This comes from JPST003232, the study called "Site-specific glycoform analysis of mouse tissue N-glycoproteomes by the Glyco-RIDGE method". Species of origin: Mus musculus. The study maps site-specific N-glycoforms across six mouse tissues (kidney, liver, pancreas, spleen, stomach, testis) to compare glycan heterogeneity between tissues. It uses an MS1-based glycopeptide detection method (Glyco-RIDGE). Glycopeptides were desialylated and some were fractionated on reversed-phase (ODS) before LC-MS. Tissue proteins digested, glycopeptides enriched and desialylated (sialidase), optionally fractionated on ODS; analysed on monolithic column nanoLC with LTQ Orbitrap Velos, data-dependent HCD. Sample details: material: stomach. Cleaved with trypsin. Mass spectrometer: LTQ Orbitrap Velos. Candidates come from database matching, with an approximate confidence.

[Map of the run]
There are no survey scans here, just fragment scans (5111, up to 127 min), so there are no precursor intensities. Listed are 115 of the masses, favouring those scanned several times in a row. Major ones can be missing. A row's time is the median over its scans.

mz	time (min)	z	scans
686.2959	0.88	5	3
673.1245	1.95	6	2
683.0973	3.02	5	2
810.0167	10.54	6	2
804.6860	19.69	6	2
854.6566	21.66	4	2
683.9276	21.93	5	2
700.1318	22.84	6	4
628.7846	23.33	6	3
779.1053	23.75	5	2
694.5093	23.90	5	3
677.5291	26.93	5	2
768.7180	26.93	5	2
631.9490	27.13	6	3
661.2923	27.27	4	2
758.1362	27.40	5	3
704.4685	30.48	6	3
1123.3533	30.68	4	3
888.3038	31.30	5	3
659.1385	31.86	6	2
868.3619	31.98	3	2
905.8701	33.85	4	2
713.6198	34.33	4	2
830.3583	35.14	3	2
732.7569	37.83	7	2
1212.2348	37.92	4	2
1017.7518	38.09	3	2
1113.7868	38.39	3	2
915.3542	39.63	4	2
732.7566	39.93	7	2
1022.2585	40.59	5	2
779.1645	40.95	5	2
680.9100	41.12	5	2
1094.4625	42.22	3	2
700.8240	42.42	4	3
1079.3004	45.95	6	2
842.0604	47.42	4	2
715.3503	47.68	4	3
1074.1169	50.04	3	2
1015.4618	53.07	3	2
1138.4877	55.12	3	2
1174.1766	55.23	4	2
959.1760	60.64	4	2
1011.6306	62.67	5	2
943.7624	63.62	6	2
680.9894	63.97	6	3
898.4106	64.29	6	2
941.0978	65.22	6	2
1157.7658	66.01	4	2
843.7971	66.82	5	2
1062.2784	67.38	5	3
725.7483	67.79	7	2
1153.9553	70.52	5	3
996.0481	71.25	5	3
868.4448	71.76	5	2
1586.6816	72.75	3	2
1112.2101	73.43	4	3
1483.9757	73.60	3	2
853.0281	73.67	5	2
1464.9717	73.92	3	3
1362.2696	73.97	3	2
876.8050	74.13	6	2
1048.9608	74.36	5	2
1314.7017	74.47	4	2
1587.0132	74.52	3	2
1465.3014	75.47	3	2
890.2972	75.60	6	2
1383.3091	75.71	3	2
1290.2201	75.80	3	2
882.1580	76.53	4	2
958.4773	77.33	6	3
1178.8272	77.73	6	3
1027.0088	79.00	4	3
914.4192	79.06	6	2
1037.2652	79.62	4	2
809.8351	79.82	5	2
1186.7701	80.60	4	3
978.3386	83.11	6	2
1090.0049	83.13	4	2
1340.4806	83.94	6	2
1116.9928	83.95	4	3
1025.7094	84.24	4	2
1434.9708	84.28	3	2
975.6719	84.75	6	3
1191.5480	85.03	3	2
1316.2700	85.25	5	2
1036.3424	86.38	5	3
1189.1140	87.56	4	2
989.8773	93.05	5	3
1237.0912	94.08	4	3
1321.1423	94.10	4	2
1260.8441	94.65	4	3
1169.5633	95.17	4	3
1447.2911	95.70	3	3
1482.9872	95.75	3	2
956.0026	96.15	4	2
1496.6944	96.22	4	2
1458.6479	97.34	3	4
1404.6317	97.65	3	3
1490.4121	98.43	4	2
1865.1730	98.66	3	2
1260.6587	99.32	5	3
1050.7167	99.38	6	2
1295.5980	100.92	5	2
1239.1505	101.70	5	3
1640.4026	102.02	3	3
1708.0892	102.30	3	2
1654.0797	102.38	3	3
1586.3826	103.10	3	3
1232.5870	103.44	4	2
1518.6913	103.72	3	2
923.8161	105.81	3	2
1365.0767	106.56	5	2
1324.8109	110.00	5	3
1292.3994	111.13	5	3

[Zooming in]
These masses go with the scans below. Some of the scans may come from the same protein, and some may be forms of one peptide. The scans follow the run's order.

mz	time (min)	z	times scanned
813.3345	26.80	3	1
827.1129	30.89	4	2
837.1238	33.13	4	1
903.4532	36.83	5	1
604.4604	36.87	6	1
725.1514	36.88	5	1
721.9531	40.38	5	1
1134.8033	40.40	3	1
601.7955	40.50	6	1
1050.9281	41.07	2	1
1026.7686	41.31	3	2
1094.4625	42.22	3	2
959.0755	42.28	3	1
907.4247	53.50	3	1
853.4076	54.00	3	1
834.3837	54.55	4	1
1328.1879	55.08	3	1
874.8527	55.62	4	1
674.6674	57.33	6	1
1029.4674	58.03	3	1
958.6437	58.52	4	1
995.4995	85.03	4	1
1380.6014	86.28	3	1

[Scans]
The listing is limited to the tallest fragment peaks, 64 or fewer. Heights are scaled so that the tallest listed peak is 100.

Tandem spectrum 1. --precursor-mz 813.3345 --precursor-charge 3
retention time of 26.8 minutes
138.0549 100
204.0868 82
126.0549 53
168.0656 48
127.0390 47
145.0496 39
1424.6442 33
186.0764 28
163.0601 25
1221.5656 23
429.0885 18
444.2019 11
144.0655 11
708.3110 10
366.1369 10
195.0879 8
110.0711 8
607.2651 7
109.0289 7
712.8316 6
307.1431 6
Explained peaks:
imm H	110.0711
oxonium HexNAc fragment	138.0549
oxonium HexNAc fragment	144.0655
oxonium HexNAc-2H2O	168.0656
oxonium HexNAc-H2O	186.0764
oxonium HexNAc	204.0868
y_2	307.1431
oxonium HexHexNAc	366.1369
y_3	444.2019
y_4	607.2651
y_5	708.3110
Y1^2	712.8316
Y0	1221.5656
Y1	1424.6442
Interpretation: ASQN[+1216.4229]ITYHC[+57.0215]K
Match confidence: fairly high

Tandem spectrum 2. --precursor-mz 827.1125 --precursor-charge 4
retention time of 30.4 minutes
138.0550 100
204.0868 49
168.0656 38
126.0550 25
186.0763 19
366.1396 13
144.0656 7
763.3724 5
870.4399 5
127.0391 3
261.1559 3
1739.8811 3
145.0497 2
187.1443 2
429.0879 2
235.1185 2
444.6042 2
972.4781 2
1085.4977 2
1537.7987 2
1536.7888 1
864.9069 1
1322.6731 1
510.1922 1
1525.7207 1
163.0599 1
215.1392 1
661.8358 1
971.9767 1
Explained peaks: nothing assigned
Interpretation: not identified

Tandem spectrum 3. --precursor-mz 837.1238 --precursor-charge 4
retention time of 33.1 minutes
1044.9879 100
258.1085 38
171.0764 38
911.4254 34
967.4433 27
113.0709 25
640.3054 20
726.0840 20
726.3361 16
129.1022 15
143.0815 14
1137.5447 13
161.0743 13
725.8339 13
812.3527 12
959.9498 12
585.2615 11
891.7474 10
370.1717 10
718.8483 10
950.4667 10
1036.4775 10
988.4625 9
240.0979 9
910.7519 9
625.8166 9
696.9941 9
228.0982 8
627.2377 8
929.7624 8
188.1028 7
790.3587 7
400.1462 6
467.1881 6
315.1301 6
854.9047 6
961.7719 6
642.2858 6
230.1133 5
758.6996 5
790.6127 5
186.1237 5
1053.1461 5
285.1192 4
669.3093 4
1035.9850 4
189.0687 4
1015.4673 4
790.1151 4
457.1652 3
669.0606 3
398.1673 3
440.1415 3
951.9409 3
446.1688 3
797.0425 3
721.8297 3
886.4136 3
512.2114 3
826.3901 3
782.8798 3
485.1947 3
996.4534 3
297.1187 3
Explained peaks:
int P[+15.9949]G-CO	143.0815
a_2	161.0743
int P[+15.9949]G	171.0764
int GK	186.1237
b_2	189.0687
int P[+15.9949]GG	228.0982
int P[+15.9949]GS-H2O	240.0979
int P[+15.9949]GS	258.1085
int P[+15.9949]GN	285.1192
int QGE-H2O	297.1187
int QGE	315.1301
int P[+15.9949]GGP[+15.9949]G	398.1673
int P[+15.9949]GND	400.1462
b_5	446.1688
int P[+15.9949]GNDG	457.1652
int P[+15.9949]GGP[+15.9949]GN	512.2114
int P[+15.9949]GNDGK	585.2615
y_13^2	625.8166
y_20^3	640.3054
y_22^3	696.9941
y_15^2	718.8483
y_24^3	758.6996
y_16^2	782.8798
y_25^3	797.0425
y_17^2	826.3901
y_18^2	854.9047
y_28^3	891.7474
y_29^3	910.7519
y_19^2	911.4254
y_30^3	929.7624
y_10	950.4667
y_20^2	959.9498
y_31^3	967.4433
y_21^2	988.4625
y_32^3	996.4534
y_33^3	1015.4673
y_22-H2O^2	1035.9850
y_22-NH3^2	1036.4775
y_22^2	1044.9879
y_34^3	1053.1461
y_24^2	1137.5447
Interpretation: GMP[+15.9949]GSP[+15.9949]GGP[+15.9949]GNDGKP[+15.9949]GPP[+15.9949]GSQGESGRP[+15.9949]GP[+15.9949]PGPSGPR
Match confidence: medium
Other possibilities: GM[+15.9949]PGSP[+15.9949]GGP[+15.9949]GNDGKP[+15.9949]GPP[+15.9949]GSQGESGRP[+15.9949]GPP[+15.9949]GPSGPR (very low)
The doubt is over which residue is modified.

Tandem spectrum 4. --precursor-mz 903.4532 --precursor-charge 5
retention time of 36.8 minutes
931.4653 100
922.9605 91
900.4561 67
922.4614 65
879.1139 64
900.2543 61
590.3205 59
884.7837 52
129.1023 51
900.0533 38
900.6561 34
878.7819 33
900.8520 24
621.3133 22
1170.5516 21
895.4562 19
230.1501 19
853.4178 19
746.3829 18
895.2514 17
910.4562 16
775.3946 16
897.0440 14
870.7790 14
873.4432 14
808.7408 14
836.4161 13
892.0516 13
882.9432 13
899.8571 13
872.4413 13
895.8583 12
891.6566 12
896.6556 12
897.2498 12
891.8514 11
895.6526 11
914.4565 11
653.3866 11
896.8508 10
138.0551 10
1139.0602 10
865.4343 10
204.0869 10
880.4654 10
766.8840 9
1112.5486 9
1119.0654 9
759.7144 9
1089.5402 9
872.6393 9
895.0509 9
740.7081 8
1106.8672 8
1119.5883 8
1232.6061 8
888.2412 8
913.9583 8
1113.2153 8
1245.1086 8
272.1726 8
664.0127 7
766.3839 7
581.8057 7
Explained peaks:
int TK	230.1501
y_2	272.1726
y_10-NH3^2	581.8057
y_10^2	590.3205
y_17^3	621.3133
y_5	653.3866
y_18^3	664.0127
y_20^3	740.7081
b_19^3	746.3829
y_21^3	759.7144
y_14-H2O^2	766.3839
y_14-NH3^2	766.8840
y_14^2	775.3946
y_16^2	882.9432
b_23^3	884.7837
parent-H2O^5	899.8571
parent-NH3^5	900.0533
parent-NH3^5 M+1	900.2543
parent-NH3^5 M+2	900.4561
parent-NH3^5 M+3	900.6561
y_17-H2O^2	922.4614
y_17-NH3^2	922.9605
y_17^2	931.4653
b_19^2	1119.0654
y_21^2	1139.0602
Interpretation: YRRPFRPRPPQQPTTEGGDGETKPSQGPTDGSRPEPQRPR
Match confidence: low

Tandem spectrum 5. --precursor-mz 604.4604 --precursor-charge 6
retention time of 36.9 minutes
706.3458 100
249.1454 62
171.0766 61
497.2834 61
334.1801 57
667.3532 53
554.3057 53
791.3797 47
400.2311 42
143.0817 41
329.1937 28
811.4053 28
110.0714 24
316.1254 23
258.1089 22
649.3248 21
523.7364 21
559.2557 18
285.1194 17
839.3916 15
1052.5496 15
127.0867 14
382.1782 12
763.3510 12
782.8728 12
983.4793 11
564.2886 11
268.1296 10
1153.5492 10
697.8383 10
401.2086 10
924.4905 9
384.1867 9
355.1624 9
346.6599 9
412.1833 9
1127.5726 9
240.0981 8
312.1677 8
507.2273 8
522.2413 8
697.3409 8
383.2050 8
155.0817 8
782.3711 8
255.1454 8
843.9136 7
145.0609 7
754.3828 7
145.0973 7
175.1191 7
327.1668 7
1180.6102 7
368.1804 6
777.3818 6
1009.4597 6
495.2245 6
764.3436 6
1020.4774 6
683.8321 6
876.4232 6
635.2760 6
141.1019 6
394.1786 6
Explained peaks:
imm H	110.0714
int GP-CO	127.0867
int AA	143.0817
b_2	145.0609
int GP	155.0817
int P[+15.9949]G	171.0766
y_1	175.1191
int P[+15.9949]GS-H2O	240.0981
y_5^2	249.1454
y_2-NH3	255.1454
int P[+15.9949]GS	258.1089
int P[+15.9949]GP	268.1296
int P[+15.9949]GN	285.1194
y_3-NH3	312.1677
b_4	316.1254
y_3	329.1937
y_7^2	334.1801
int PP[+15.9949]GS	355.1624
y_4-NH3	383.2050
y_4	400.2311
b_5-NH3	412.1833
y_5	497.2834
y_6	554.3057
b_11^2	564.2886
b_13^2	649.3248
y_7	667.3532
b_14-H2O^2	697.3409
b_14-NH3^2	697.8383
b_14^2	706.3458
y_8	754.3828
b_16-H2O^2	782.3711
b_16-NH3^2	782.8728
b_16^2	791.3797
y_9	811.4053
y_19^2	843.9136
y_10	924.4905
y_12	1052.5496
b_11	1127.5726
y_13	1180.6102
Interpretation: GSNGIKGH[+15.9949]RGFP[+15.9949]GNP[+15.9949]GPP[+15.9949]GSP[+15.9949]GAAGHQGAIGSP[+15.9949]GPAGPR
Match confidence: very low

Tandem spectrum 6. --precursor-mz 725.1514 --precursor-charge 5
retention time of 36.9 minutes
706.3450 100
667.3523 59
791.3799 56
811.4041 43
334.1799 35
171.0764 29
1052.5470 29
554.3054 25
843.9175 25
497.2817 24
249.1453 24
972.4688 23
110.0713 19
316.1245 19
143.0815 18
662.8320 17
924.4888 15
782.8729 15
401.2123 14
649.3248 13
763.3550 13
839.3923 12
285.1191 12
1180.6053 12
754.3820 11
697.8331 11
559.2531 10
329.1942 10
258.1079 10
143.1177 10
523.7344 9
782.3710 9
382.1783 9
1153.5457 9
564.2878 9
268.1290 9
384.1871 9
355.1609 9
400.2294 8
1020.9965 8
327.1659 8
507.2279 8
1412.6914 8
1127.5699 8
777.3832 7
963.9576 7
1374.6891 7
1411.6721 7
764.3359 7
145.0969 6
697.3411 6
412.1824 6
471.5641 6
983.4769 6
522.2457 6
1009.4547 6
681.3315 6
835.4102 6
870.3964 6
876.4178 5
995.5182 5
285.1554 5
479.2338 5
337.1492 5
Explained peaks:
imm H	110.0713
int AA	143.0815
int P[+15.9949]G	171.0764
y_5^2	249.1453
int P[+15.9949]GS	258.1079
int P[+15.9949]GP	268.1290
int P[+15.9949]GN	285.1191
int NGI	285.1554
b_4	316.1245
y_3	329.1942
y_7^2	334.1799
int PP[+15.9949]GS	355.1609
y_4	400.2294
b_5-NH3	412.1824
y_5	497.2817
int P[+15.9949]GAAGH	507.2279
y_6	554.3054
b_11^2	564.2878
b_13^2	649.3248
y_7	667.3523
b_14-H2O^2	697.3411
b_14-NH3^2	697.8331
b_14^2	706.3450
y_8	754.3820
b_16-H2O^2	782.3710
b_16-NH3^2	782.8729
b_16^2	791.3799
y_9	811.4041
y_19-NH3^2	835.4102
y_19^2	843.9175
y_10	924.4888
y_22-NH3^2	963.9576
y_22^2	972.4688
y_11	995.5182
y_23^2	1020.9965
y_12	1052.5470
b_11	1127.5699
y_13	1180.6053
y_15	1374.6891
b_14	1411.6721
Interpretation: GSNGIKGH[+15.9949]RGFP[+15.9949]GNP[+15.9949]GPP[+15.9949]GSP[+15.9949]GAAGHQGAIGSP[+15.9949]GPAGPR
Match confidence: low

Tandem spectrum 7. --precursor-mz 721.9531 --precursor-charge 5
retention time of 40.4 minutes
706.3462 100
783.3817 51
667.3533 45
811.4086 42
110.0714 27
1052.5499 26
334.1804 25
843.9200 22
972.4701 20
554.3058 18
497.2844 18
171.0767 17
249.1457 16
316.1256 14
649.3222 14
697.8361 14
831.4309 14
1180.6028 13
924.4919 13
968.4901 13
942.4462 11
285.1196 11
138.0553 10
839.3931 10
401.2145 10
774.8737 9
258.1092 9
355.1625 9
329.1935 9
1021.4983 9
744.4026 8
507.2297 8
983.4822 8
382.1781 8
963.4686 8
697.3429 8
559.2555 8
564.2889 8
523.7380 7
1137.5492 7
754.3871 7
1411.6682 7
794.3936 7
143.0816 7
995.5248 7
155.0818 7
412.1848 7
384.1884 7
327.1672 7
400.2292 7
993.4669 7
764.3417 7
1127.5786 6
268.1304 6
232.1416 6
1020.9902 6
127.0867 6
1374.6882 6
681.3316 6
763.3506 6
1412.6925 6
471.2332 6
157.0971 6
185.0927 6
Explained peaks:
imm H	110.0714
int PG-CO	127.0867
int AA	143.0816
int PG	155.0818
int P[+15.9949]G	171.0767
y_5^2	249.1457
int P[+15.9949]GS	258.1092
int GPP[+15.9949]	268.1304
int P[+15.9949]GN	285.1196
b_4	316.1256
y_3	329.1935
y_7^2	334.1804
int PP[+15.9949]GS	355.1625
y_4	400.2292
b_5-NH3	412.1848
b_14^3	471.2332
y_5	497.2844
int P[+15.9949]GAAGH	507.2297
y_6	554.3058
b_11^2	564.2889
b_13^2	649.3222
y_7	667.3533
b_14-NH3^2	697.8361
b_14^2	706.3462
y_8	754.3871
b_16-NH3^2	774.8737
b_16^2	783.3817
y_9	811.4086
y_19^2	843.9200
y_10	924.4919
b_10-NH3	963.4686
y_22^2	972.4701
y_11	995.5248
y_23^2	1020.9902
y_23^2 M+1	1021.4983
y_12	1052.5499
b_11	1127.5786
y_13	1180.6028
y_15	1374.6882
Interpretation: GSNGIKGH[+15.9949]RGFP[+15.9949]GNPGPP[+15.9949]GSP[+15.9949]GAAGHQGAIGSP[+15.9949]GPAGPR
Match confidence: very low

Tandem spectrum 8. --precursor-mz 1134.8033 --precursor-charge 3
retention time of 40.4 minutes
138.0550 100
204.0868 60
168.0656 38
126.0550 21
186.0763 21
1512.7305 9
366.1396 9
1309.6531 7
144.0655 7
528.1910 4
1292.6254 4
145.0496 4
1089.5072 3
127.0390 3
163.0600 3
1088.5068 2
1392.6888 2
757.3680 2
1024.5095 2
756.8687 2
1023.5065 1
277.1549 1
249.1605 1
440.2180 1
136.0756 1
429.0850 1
Explained peaks:
imm Y	136.0756
oxonium HexNAc fragment	138.0550
oxonium HexNAc fragment	144.0655
oxonium HexNAc-2H2O	168.0656
oxonium HexNAc-H2O	186.0763
oxonium HexNAc	204.0868
a_2	249.1605
b_2	277.1549
oxonium HexHexNAc	366.1396
b_3	440.2180
oxonium Hex2HexNAc	528.1910
Y1^2	756.8687
y_7	757.3680
Y0	1309.6531
Y1	1512.7305
Interpretation: YLYLASNHSNK plus an N-glycan near 2093 Da; its composition is open
Match confidence: fairly high

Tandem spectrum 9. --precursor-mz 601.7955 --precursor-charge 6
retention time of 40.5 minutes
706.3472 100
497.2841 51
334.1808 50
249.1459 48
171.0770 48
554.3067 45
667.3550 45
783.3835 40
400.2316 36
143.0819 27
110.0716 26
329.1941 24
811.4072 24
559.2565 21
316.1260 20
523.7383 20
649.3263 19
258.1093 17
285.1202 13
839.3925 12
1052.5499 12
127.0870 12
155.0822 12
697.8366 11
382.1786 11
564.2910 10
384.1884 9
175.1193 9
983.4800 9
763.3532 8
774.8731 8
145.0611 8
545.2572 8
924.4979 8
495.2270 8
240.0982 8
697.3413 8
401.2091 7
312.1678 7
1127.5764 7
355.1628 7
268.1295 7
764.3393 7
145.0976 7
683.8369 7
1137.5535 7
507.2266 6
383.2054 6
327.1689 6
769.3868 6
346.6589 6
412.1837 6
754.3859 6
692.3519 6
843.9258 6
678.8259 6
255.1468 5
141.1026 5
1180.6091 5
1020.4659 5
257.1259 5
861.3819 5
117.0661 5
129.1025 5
Explained peaks:
imm H	110.0716
a_2	117.0661
int PG-CO	127.0870
int AA	143.0819
b_2	145.0611
int PG	155.0822
int P[+15.9949]G	171.0770
y_1	175.1193
int GSP[+15.9949]-H2O	240.0982
y_5^2	249.1459
y_2-NH3	255.1468
int QGA	257.1259
int GSP[+15.9949]	258.1093
int PGP[+15.9949]	268.1295
int P[+15.9949]GN	285.1202
y_3-NH3	312.1678
b_4	316.1260
y_3	329.1941
y_7^2	334.1808
int P[+15.9949]PGS	355.1628
y_4-NH3	383.2054
y_4	400.2316
b_5-NH3	412.1837
y_5	497.2841
y_6	554.3067
b_11^2	564.2910
b_13^2	649.3263
y_7	667.3550
b_14-NH3^2	697.8366
b_14^2	706.3472
y_8	754.3859
b_16-NH3^2	774.8731
b_16^2	783.3835
y_9	811.4072
y_19^2	843.9258
y_10	924.4979
y_12	1052.5499
b_11	1127.5764
y_13	1180.6091
Interpretation: GSNGIKGH[+15.9949]RGFP[+15.9949]GNPGP[+15.9949]PGSP[+15.9949]GAAGHQGAIGSP[+15.9949]GPAGPR
Match confidence: very low
Other possibilities: GSNGIKGH[+15.9949]RGFP[+15.9949]GNP[+15.9949]GPPGSP[+15.9949]GAAGHQGAIGSP[+15.9949]GPAGPR (very low); GSNGIKGHRGFP[+15.9949]GNP[+15.9949]GPP[+15.9949]GSP[+15.9949]GAAGHQGAIGSP[+15.9949]GPAGPR (very low)
The doubt is over which residue is modified.

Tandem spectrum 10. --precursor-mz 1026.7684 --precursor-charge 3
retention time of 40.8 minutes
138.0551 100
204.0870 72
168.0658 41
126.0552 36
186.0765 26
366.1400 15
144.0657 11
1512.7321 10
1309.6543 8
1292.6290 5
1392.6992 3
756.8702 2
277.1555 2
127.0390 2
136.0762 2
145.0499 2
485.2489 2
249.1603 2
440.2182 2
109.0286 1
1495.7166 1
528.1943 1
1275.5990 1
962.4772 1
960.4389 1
Explained peaks:
imm Y	136.0762
oxonium HexNAc fragment	138.0551
oxonium HexNAc fragment	144.0657
oxonium HexNAc-2H2O	168.0658
oxonium HexNAc-H2O	186.0765
oxonium HexNAc	204.0870
a_2	249.1603
b_2	277.1555
oxonium HexHexNAc	366.1400
b_3	440.2182
y_4	485.2489
oxonium Hex2HexNAc	528.1943
Y1^2	756.8702
b_8	962.4772
Y0	1309.6543
Y1	1512.7321
Interpretation: YLYLASNHSNK carrying about 1769 Da of N-glycan of unsettled composition
Match confidence: fairly high

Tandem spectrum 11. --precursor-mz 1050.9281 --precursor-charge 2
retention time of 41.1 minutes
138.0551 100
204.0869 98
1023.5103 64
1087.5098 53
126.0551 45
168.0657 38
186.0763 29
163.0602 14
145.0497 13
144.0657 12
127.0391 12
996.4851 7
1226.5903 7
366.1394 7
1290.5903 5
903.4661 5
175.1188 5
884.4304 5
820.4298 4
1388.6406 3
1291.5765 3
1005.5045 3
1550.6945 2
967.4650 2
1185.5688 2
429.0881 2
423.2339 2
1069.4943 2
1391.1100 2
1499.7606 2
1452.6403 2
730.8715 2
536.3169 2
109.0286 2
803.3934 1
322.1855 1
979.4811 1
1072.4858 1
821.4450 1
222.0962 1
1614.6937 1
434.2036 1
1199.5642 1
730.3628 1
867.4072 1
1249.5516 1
Explained peaks:
oxonium HexNAc fragment	138.0551
oxonium HexNAc fragment	144.0657
oxonium HexNAc-2H2O	168.0657
y_1	175.1188
oxonium HexNAc-H2O	186.0763
oxonium HexNAc	204.0869
y_2	322.1855
oxonium HexHexNAc	366.1394
y_3	423.2339
y_4	536.3169
Y0	884.4304
Y1	1087.5098
Y2	1290.5903
Y3	1452.6403
Y4	1614.6937
Interpretation: M[+15.9949]SN[+1216.4229]ITFR
Match confidence: fairly high

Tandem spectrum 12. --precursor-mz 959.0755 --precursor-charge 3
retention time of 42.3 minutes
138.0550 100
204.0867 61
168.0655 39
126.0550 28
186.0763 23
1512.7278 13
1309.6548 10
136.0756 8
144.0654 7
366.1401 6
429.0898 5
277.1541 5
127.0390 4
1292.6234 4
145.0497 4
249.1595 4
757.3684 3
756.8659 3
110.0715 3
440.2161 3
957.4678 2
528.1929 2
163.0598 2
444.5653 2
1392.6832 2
Explained peaks:
imm H	110.0715
imm Y	136.0756
oxonium HexNAc fragment	138.0550
oxonium HexNAc fragment	144.0654
oxonium HexNAc-2H2O	168.0655
oxonium HexNAc-H2O	186.0763
oxonium HexNAc	204.0867
a_2	249.1595
b_2	277.1541
oxonium HexHexNAc	366.1401
b_3	440.2161
oxonium Hex2HexNAc	528.1929
Y1^2	756.8659
y_7	757.3684
Y0	1309.6548
Y1	1512.7278
Interpretation: YLYLASNHSNK carrying about 1566 Da of N-glycan of unsettled composition
Match confidence: fairly high

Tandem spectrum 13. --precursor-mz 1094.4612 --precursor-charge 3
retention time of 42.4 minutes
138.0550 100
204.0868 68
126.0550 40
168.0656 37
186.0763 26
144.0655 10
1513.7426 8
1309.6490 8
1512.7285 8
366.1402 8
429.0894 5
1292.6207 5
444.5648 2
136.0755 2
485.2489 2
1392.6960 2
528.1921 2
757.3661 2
Explained peaks:
imm Y	136.0755
oxonium HexNAc fragment	138.0550
oxonium HexNAc fragment	144.0655
oxonium HexNAc-2H2O	168.0656
oxonium HexNAc-H2O	186.0763
oxonium HexNAc	204.0868
oxonium HexHexNAc	366.1402
y_4	485.2489
oxonium Hex2HexNAc	528.1921
y_7	757.3661
Y0	1309.6490
Y1	1512.7285
Y1 M+1	1513.7426
Interpretation: YLYLASNHSNK, glycosylated (about 1972 Da of glycan, composition uncertain)
Match confidence: fairly high

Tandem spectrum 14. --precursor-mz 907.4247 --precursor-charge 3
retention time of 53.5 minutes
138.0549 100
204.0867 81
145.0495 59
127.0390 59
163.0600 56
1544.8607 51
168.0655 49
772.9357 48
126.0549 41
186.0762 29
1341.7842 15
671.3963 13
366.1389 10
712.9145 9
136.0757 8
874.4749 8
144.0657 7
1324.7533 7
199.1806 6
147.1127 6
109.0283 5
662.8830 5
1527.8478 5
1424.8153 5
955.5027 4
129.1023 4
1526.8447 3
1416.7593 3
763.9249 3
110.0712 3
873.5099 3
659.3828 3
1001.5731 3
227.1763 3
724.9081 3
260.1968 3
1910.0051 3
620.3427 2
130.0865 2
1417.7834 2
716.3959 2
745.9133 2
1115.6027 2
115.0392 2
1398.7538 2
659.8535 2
Explained peaks:
y_1-H2O	129.1023
y_1-NH3	130.0865
oxonium HexNAc fragment	138.0549
oxonium HexNAc fragment	144.0657
y_1	147.1127
oxonium HexNAc-2H2O	168.0655
oxonium HexNAc-H2O	186.0762
a_2	199.1806
oxonium HexNAc	204.0867
b_2	227.1763
y_2	260.1968
oxonium HexHexNAc	366.1389
y_5	659.3828
Y0^2	671.3963
Y1^2	772.9357
y_7	873.5099
Y2^2	874.4749
Y3^2	955.5027
y_8	1001.5731
Y0	1341.7842
Y1	1544.8607
Y3	1910.0051
Interpretation: LLN[+1378.4757]QTLRENLK
Match confidence: fairly high

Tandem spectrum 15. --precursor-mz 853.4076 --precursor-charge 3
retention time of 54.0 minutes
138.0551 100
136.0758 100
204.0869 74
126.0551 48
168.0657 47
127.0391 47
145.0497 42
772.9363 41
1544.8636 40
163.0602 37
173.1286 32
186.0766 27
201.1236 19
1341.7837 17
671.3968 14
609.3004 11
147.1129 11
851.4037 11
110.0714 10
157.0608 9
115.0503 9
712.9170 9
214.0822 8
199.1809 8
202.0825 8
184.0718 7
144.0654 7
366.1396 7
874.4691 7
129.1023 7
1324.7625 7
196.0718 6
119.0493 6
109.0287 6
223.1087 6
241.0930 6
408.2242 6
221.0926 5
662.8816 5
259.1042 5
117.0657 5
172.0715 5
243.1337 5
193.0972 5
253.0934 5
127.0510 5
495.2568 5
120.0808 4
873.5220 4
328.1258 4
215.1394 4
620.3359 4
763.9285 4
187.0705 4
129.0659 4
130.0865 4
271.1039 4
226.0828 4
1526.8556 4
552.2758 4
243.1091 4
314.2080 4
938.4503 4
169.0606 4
Explained peaks:
y_1-H2O	129.1023
y_1-NH3	130.0865
oxonium HexNAc fragment	138.0551
oxonium HexNAc fragment	144.0654
y_1	147.1129
oxonium HexNAc-2H2O	168.0657
oxonium HexNAc-H2O	186.0766
a_2	199.1809
oxonium HexNAc	204.0869
int TL	215.1394
int NQ	243.1091
oxonium HexHexNAc	366.1396
Y0^2	671.3968
Y1^2	772.9363
y_7	873.5220
Y2^2	874.4691
Y0	1341.7837
Y1	1544.8636
Interpretation: LLN[+1216.4229]QTLRENLK
Match confidence: fairly high

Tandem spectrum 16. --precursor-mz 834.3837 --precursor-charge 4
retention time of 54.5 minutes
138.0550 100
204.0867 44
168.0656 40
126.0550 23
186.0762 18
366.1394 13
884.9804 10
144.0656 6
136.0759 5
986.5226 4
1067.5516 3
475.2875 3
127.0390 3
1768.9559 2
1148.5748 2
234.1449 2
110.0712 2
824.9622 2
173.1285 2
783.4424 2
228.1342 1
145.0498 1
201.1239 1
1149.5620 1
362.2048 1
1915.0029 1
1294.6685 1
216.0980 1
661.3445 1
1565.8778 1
Explained peaks:
imm H	110.0712
oxonium HexNAc fragment	138.0550
oxonium HexNAc fragment	144.0656
oxonium HexNAc-2H2O	168.0656
int SI-CO	173.1285
oxonium HexNAc-H2O	186.0762
int SI	201.1239
oxonium HexNAc	204.0867
int QS	216.0980
int LN	228.1342
y_2	234.1449
y_3	362.2048
oxonium HexHexNAc	366.1394
y_4	475.2875
y_6	661.3445
Y0^2	783.4424
Y1^2	884.9804
Y2^2	986.5226
Y3^2	1067.5516
Y4^2	1148.5748
Y0	1565.8778
Y1	1768.9559
Y1+Fuc	1915.0029
Interpretation: LHRLN[+1768.6395]ASIADLQSK
Match confidence: fairly high

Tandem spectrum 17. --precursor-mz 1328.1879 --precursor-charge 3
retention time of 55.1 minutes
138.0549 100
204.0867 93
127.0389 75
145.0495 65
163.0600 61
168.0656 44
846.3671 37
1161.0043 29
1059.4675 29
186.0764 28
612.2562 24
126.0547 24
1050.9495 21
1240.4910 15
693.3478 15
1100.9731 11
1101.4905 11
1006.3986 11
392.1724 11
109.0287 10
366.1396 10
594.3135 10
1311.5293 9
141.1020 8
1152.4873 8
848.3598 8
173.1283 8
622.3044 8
Explained peaks:
oxonium HexNAc fragment	138.0549
oxonium HexNAc-2H2O	168.0656
oxonium HexNAc-H2O	186.0764
oxonium HexNAc	204.0867
oxonium HexHexNAc	366.1396
y_3	392.1724
a_5	594.3135
y_5	612.2562
b_5	622.3044
b_6	693.3478
y_7	846.3671
y_8	1006.3986
Y0^2	1059.4675
Y1^2	1161.0043
y_10	1240.4910
y_11	1311.5293
Interpretation: IWQGHAN[+1864.6342]ASFC[+57.0215]PHGYGC[+57.0215]R
Match confidence: fairly high

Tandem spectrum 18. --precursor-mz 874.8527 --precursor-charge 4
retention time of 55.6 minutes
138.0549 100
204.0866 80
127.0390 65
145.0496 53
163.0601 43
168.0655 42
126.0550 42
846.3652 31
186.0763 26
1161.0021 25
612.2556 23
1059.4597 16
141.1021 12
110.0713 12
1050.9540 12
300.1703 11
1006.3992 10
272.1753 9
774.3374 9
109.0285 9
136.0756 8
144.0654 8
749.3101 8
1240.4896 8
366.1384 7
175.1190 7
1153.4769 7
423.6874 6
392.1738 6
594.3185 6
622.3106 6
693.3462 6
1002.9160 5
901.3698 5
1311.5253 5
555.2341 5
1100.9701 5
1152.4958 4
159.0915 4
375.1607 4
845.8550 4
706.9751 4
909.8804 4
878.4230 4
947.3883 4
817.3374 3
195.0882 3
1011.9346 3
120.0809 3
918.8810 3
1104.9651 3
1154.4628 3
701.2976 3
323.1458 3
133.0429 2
Explained peaks:
imm H	110.0713
imm F	120.0809
imm C(cam)	133.0429
imm Y	136.0756
oxonium HexNAc fragment	138.0549
oxonium HexNAc fragment	144.0654
imm W	159.0915
oxonium HexNAc-2H2O	168.0655
y_1	175.1190
oxonium HexNAc-H2O	186.0763
int GH	195.0882
oxonium HexNAc	204.0866
a_2	272.1753
b_2	300.1703
int QGH	323.1458
oxonium HexHexNAc	366.1384
y_6^2	375.1607
y_3	392.1738
y_7^2	423.6874
y_4	555.2341
a_5	594.3185
y_5	612.2556
b_5	622.3106
b_6	693.3462
y_6	749.3101
Y1^3	774.3374
y_14^2	817.3374
y_15^2	845.8550
y_7	846.3652
b_8	878.4230
y_16-NH3^2	901.3698
y_16^2	909.8804
y_17^2	1002.9160
y_8	1006.3992
Y0^2	1059.4597
y_9	1153.4769
Y1^2	1161.0021
y_10	1240.4896
y_11	1311.5253
Interpretation: IWQGHAN[+1378.4757]ASFC[+57.0215]PHGYGC[+57.0215]R
Match confidence: fairly high

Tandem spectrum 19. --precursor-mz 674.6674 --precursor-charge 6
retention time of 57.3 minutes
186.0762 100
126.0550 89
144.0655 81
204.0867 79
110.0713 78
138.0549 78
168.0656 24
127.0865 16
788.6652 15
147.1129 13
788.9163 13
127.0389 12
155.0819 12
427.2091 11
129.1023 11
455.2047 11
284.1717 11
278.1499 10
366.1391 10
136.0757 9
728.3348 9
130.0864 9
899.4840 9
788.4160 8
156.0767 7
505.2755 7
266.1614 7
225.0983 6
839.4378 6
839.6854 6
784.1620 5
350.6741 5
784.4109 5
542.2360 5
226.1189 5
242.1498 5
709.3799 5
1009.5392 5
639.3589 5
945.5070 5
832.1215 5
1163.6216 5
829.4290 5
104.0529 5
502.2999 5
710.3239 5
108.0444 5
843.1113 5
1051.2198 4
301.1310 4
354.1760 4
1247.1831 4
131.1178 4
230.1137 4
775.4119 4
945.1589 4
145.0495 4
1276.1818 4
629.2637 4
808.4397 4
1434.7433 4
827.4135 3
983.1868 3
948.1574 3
Explained peaks: nothing assigned
Interpretation: no reliable match

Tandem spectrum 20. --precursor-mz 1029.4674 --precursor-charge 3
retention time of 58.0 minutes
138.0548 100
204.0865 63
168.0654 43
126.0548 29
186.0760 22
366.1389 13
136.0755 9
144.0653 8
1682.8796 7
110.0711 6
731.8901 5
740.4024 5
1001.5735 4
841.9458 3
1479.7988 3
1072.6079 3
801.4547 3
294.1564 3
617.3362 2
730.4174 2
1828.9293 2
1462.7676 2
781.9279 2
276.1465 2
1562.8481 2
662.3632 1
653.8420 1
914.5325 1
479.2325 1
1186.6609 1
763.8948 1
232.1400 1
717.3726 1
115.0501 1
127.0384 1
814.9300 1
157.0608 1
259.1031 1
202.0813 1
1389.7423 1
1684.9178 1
Explained peaks:
imm H	110.0711
oxonium HexNAc fragment	138.0548
oxonium HexNAc fragment	144.0653
oxonium HexNAc-2H2O	168.0654
oxonium HexNAc-H2O	186.0760
oxonium HexNAc	204.0865
y_2	232.1400
b_3-H2O	276.1465
b_3	294.1564
oxonium HexHexNAc	366.1389
b_5	479.2325
y_6	617.3362
y_13-NH3^2	653.8420
y_13^2	662.3632
y_7	730.4174
Y0^2	740.4024
y_8	801.4547
Y1^2	841.9458
y_9	914.5325
y_10	1001.5735
y_11	1072.6079
y_12	1186.6609
Y0	1479.7988
Y1	1682.8796
Y1+Fuc	1828.9293
Interpretation: GVHN[+1606.5867]ASLALSANIGR
Match confidence: fairly high

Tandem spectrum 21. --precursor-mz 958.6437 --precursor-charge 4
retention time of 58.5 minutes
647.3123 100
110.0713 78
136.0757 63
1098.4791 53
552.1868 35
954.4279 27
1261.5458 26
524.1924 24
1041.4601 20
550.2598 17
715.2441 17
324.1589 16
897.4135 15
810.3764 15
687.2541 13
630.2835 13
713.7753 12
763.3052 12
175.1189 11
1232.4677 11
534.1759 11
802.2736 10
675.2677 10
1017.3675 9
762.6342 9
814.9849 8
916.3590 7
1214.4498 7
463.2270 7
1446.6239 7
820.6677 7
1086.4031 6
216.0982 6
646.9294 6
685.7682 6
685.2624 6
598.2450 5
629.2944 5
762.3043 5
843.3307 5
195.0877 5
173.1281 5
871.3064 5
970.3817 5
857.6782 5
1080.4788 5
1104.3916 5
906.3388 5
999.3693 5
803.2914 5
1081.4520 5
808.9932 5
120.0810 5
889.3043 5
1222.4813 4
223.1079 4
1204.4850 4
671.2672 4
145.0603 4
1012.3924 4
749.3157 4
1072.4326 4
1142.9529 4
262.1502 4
Explained peaks:
imm H	110.0713
imm F	120.0810
imm Y	136.0757
int GS	145.0603
y_1	175.1189
int HG	195.0877
int SQ	216.0982
y_4-H2O^2	223.1079
y_2	262.1502
y_6^2	324.1589
y_4	463.2270
a_5	524.1924
b_5-H2O	534.1759
y_5	550.2598
b_5	552.1868
y_6-H2O	629.2944
y_6-NH3	630.2835
y_6	647.3123
b_19^3	675.2677
b_12^2	685.2624
b_12^2 M+1	685.7682
a_6	687.2541
b_13^2	713.7753
b_6	715.2441
b_21^3	762.3043
b_21^3 M+1	762.6342
b_14^2	763.3052
b_7	802.2736
y_7	810.3764
b_23^3	814.9849
b_24^3	857.6782
b_8-H2O	871.3064
b_8	889.3043
y_8	897.4135
b_17-H2O^2	906.3388
y_9	954.4279
b_9-H2O	999.3693
b_19^2	1012.3924
b_9	1017.3675
y_10	1041.4601
y_11-H2O	1080.4788
y_11-NH3	1081.4520
b_10-H2O	1086.4031
y_11	1098.4791
b_10	1104.3916
b_21^2	1142.9529
b_11-H2O	1214.4498
b_11	1232.4677
y_12	1261.5458
y_14	1446.6239
Interpretation: C[+39.9949]PSSHYSSQSQHGVGC[+57.0215]SHGFNTGQYGSGSYPSSNSR
Match confidence: medium

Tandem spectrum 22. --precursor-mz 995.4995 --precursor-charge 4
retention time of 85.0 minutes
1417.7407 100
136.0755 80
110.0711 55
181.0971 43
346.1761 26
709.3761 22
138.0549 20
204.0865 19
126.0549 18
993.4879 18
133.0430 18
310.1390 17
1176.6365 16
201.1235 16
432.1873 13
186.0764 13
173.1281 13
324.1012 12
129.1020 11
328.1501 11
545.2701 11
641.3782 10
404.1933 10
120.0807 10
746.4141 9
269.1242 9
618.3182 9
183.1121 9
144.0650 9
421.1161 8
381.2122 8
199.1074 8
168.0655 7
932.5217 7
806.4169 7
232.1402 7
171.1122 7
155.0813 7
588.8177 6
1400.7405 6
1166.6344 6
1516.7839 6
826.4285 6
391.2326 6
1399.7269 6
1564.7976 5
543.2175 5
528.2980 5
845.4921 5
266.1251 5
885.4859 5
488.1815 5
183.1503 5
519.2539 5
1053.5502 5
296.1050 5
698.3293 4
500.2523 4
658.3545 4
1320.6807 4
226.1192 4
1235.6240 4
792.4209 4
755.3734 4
Explained peaks:
imm H	110.0711
imm F	120.0807
imm C(cam)	133.0430
imm Y	136.0755
int PG	155.0813
int PT-CO	171.1122
a_2	173.1281
y_3^2	181.0971
b_2-H2O	183.1121
int PT	199.1074
b_2	201.1235
y_2	232.1402
int QH	266.1251
int PGN	269.1242
int YC[+57.0215]-CO	296.1050
int PTE-H2O	310.1390
int YC[+57.0215]	324.1012
int PTE	328.1501
b_3-H2O	346.1761
int PGNY	432.1873
int C[+57.0215]PTE	488.1815
y_5	519.2539
int PGNYI	545.2701
y_11^2	588.8177
y_6	618.3182
int PGNYII	658.3545
y_14^2	709.3761
y_7	746.4141
y_8	845.4921
y_9	932.5217
y_11	1176.6365
y_23^2	1235.6240
y_13	1320.6807
y_14-H2O	1399.7269
y_14-NH3	1400.7405
y_14	1417.7407
y_15	1516.7839
Interpretation: VTYC[+57.0215]PTEPGNYIINIKFADQHVPGSPFSVKVTGEGR selected as M+1
Match confidence: very low
Other possibilities: VTYC[+57.0215]PTEPGN[+0.9840]YIINIKFADQHVPGSPFSVKVTGEGR (very low); VTYC[+57.0215]PTEPGNYIIN[+0.9840]IKFADQHVPGSPFSVKVTGEGR (very low)
Deamidation and a 13C precursor both add about 1 Da.

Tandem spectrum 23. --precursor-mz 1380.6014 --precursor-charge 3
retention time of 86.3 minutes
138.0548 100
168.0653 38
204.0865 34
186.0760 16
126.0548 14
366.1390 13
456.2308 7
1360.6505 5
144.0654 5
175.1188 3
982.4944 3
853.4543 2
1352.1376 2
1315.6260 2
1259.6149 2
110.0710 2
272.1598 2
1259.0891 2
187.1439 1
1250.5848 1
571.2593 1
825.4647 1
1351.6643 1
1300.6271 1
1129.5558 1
Explained peaks: nothing assigned
Interpretation: unidentified

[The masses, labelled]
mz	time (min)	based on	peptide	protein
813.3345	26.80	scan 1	ASQN[+1216.4229]ITYHC[+57.0215]K	Col3a1 (or a close relative)
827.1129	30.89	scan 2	unknown	-
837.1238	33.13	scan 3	GMP[+15.9949]GSP[+15.9949]GGP[+15.9949]GNDGKP[+15.9949]GPP[+15.9949]GSQGESGRP[+15.9949]GP[+15.9949]PGPSGPR (uncertain)	Col3a1, if the peptide is right
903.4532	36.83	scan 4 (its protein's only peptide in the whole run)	YRRPFRPRPPQQPTTEGGDGETKPSQGPTDGSRPEPQRPR (uncertain)	Ybx2, if the peptide is right (rests on one peptide)
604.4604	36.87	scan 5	GSNGIKGH[+15.9949]RGFP[+15.9949]GNP[+15.9949]GPP[+15.9949]GSP[+15.9949]GAAGHQGAIGSP[+15.9949]GPAGPR (only a guess)	Col3a1, if the peptide is right
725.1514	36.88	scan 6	GSNGIKGH[+15.9949]RGFP[+15.9949]GNP[+15.9949]GPP[+15.9949]GSP[+15.9949]GAAGHQGAIGSP[+15.9949]GPAGPR (only a guess)	Col3a1, if the peptide is right
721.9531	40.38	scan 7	GSNGIKGH[+15.9949]RGFP[+15.9949]GNPGPP[+15.9949]GSP[+15.9949]GAAGHQGAIGSP[+15.9949]GPAGPR (only a guess)	Col3a1, if the peptide is right
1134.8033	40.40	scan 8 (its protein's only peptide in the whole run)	YLYLASNHSNK with an N-glycan of about 2093 Da, composition not settled	Aoc3 (rests on one peptide)
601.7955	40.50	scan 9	GSNGIKGH[+15.9949]RGFP[+15.9949]GNPGP[+15.9949]PGSP[+15.9949]GAAGHQGAIGSP[+15.9949]GPAGPR (only a guess)	Col3a1, if the peptide is right
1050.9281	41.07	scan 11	M[+15.9949]SN[+1216.4229]ITFR	Pcyox1
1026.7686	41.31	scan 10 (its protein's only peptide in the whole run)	YLYLASNHSNK carrying about 1769 Da of N-glycan of unsettled composition	Aoc3 (rests on one peptide)
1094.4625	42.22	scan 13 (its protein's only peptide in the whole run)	YLYLASNHSNK plus an N-glycan near 1972 Da; its composition is open	Aoc3 (rests on one peptide)
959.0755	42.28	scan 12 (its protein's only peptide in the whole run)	YLYLASNHSNK, glycosylated (about 1566 Da of glycan, composition uncertain)	Aoc3 (rests on one peptide)
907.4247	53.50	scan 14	LLN[+1378.4757]QTLRENLK	Pcyox1
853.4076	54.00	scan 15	LLN[+1216.4229]QTLRENLK	Pcyox1
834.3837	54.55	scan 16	LHRLN[+1768.6395]ASIADLQSK	Lama5
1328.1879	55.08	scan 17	IWQGHAN[+1864.6342]ASFC[+57.0215]PHGYGC[+57.0215]R	Lama5
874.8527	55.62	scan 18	IWQGHAN[+1378.4757]ASFC[+57.0215]PHGYGC[+57.0215]R	Lama5
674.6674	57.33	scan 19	unknown	-
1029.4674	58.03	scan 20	GVHN[+1606.5867]ASLALSANIGR	Lama5
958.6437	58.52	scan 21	C[+39.9949]PSSHYSSQSQHGVGC[+57.0215]SHGFNTGQYGSGSYPSSNSR (uncertain)	Hrnr, a contaminant, if the peptide is right
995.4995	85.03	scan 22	VTYC[+57.0215]PTEPGNYIINIKFADQHVPGSPFSVKVTGEGR selected as M+1 (uncertain)	Flna
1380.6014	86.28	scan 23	unknown	-

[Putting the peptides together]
- Scans 11, 14 and 15: 2 peptides of Prenylcysteine oxidase 1 (Pcyox1, Q9CQF9). These scans cover residues 194-204 and 321-327 of its 505 residues.
- Scans 16, 17, 18 and 20: 3 peptides of Laminin subunit alpha-5 (Lama5, Q61001). These scans cover residues 1329-1346, 2207-2220 and 2706-2720 of its 3718 residues.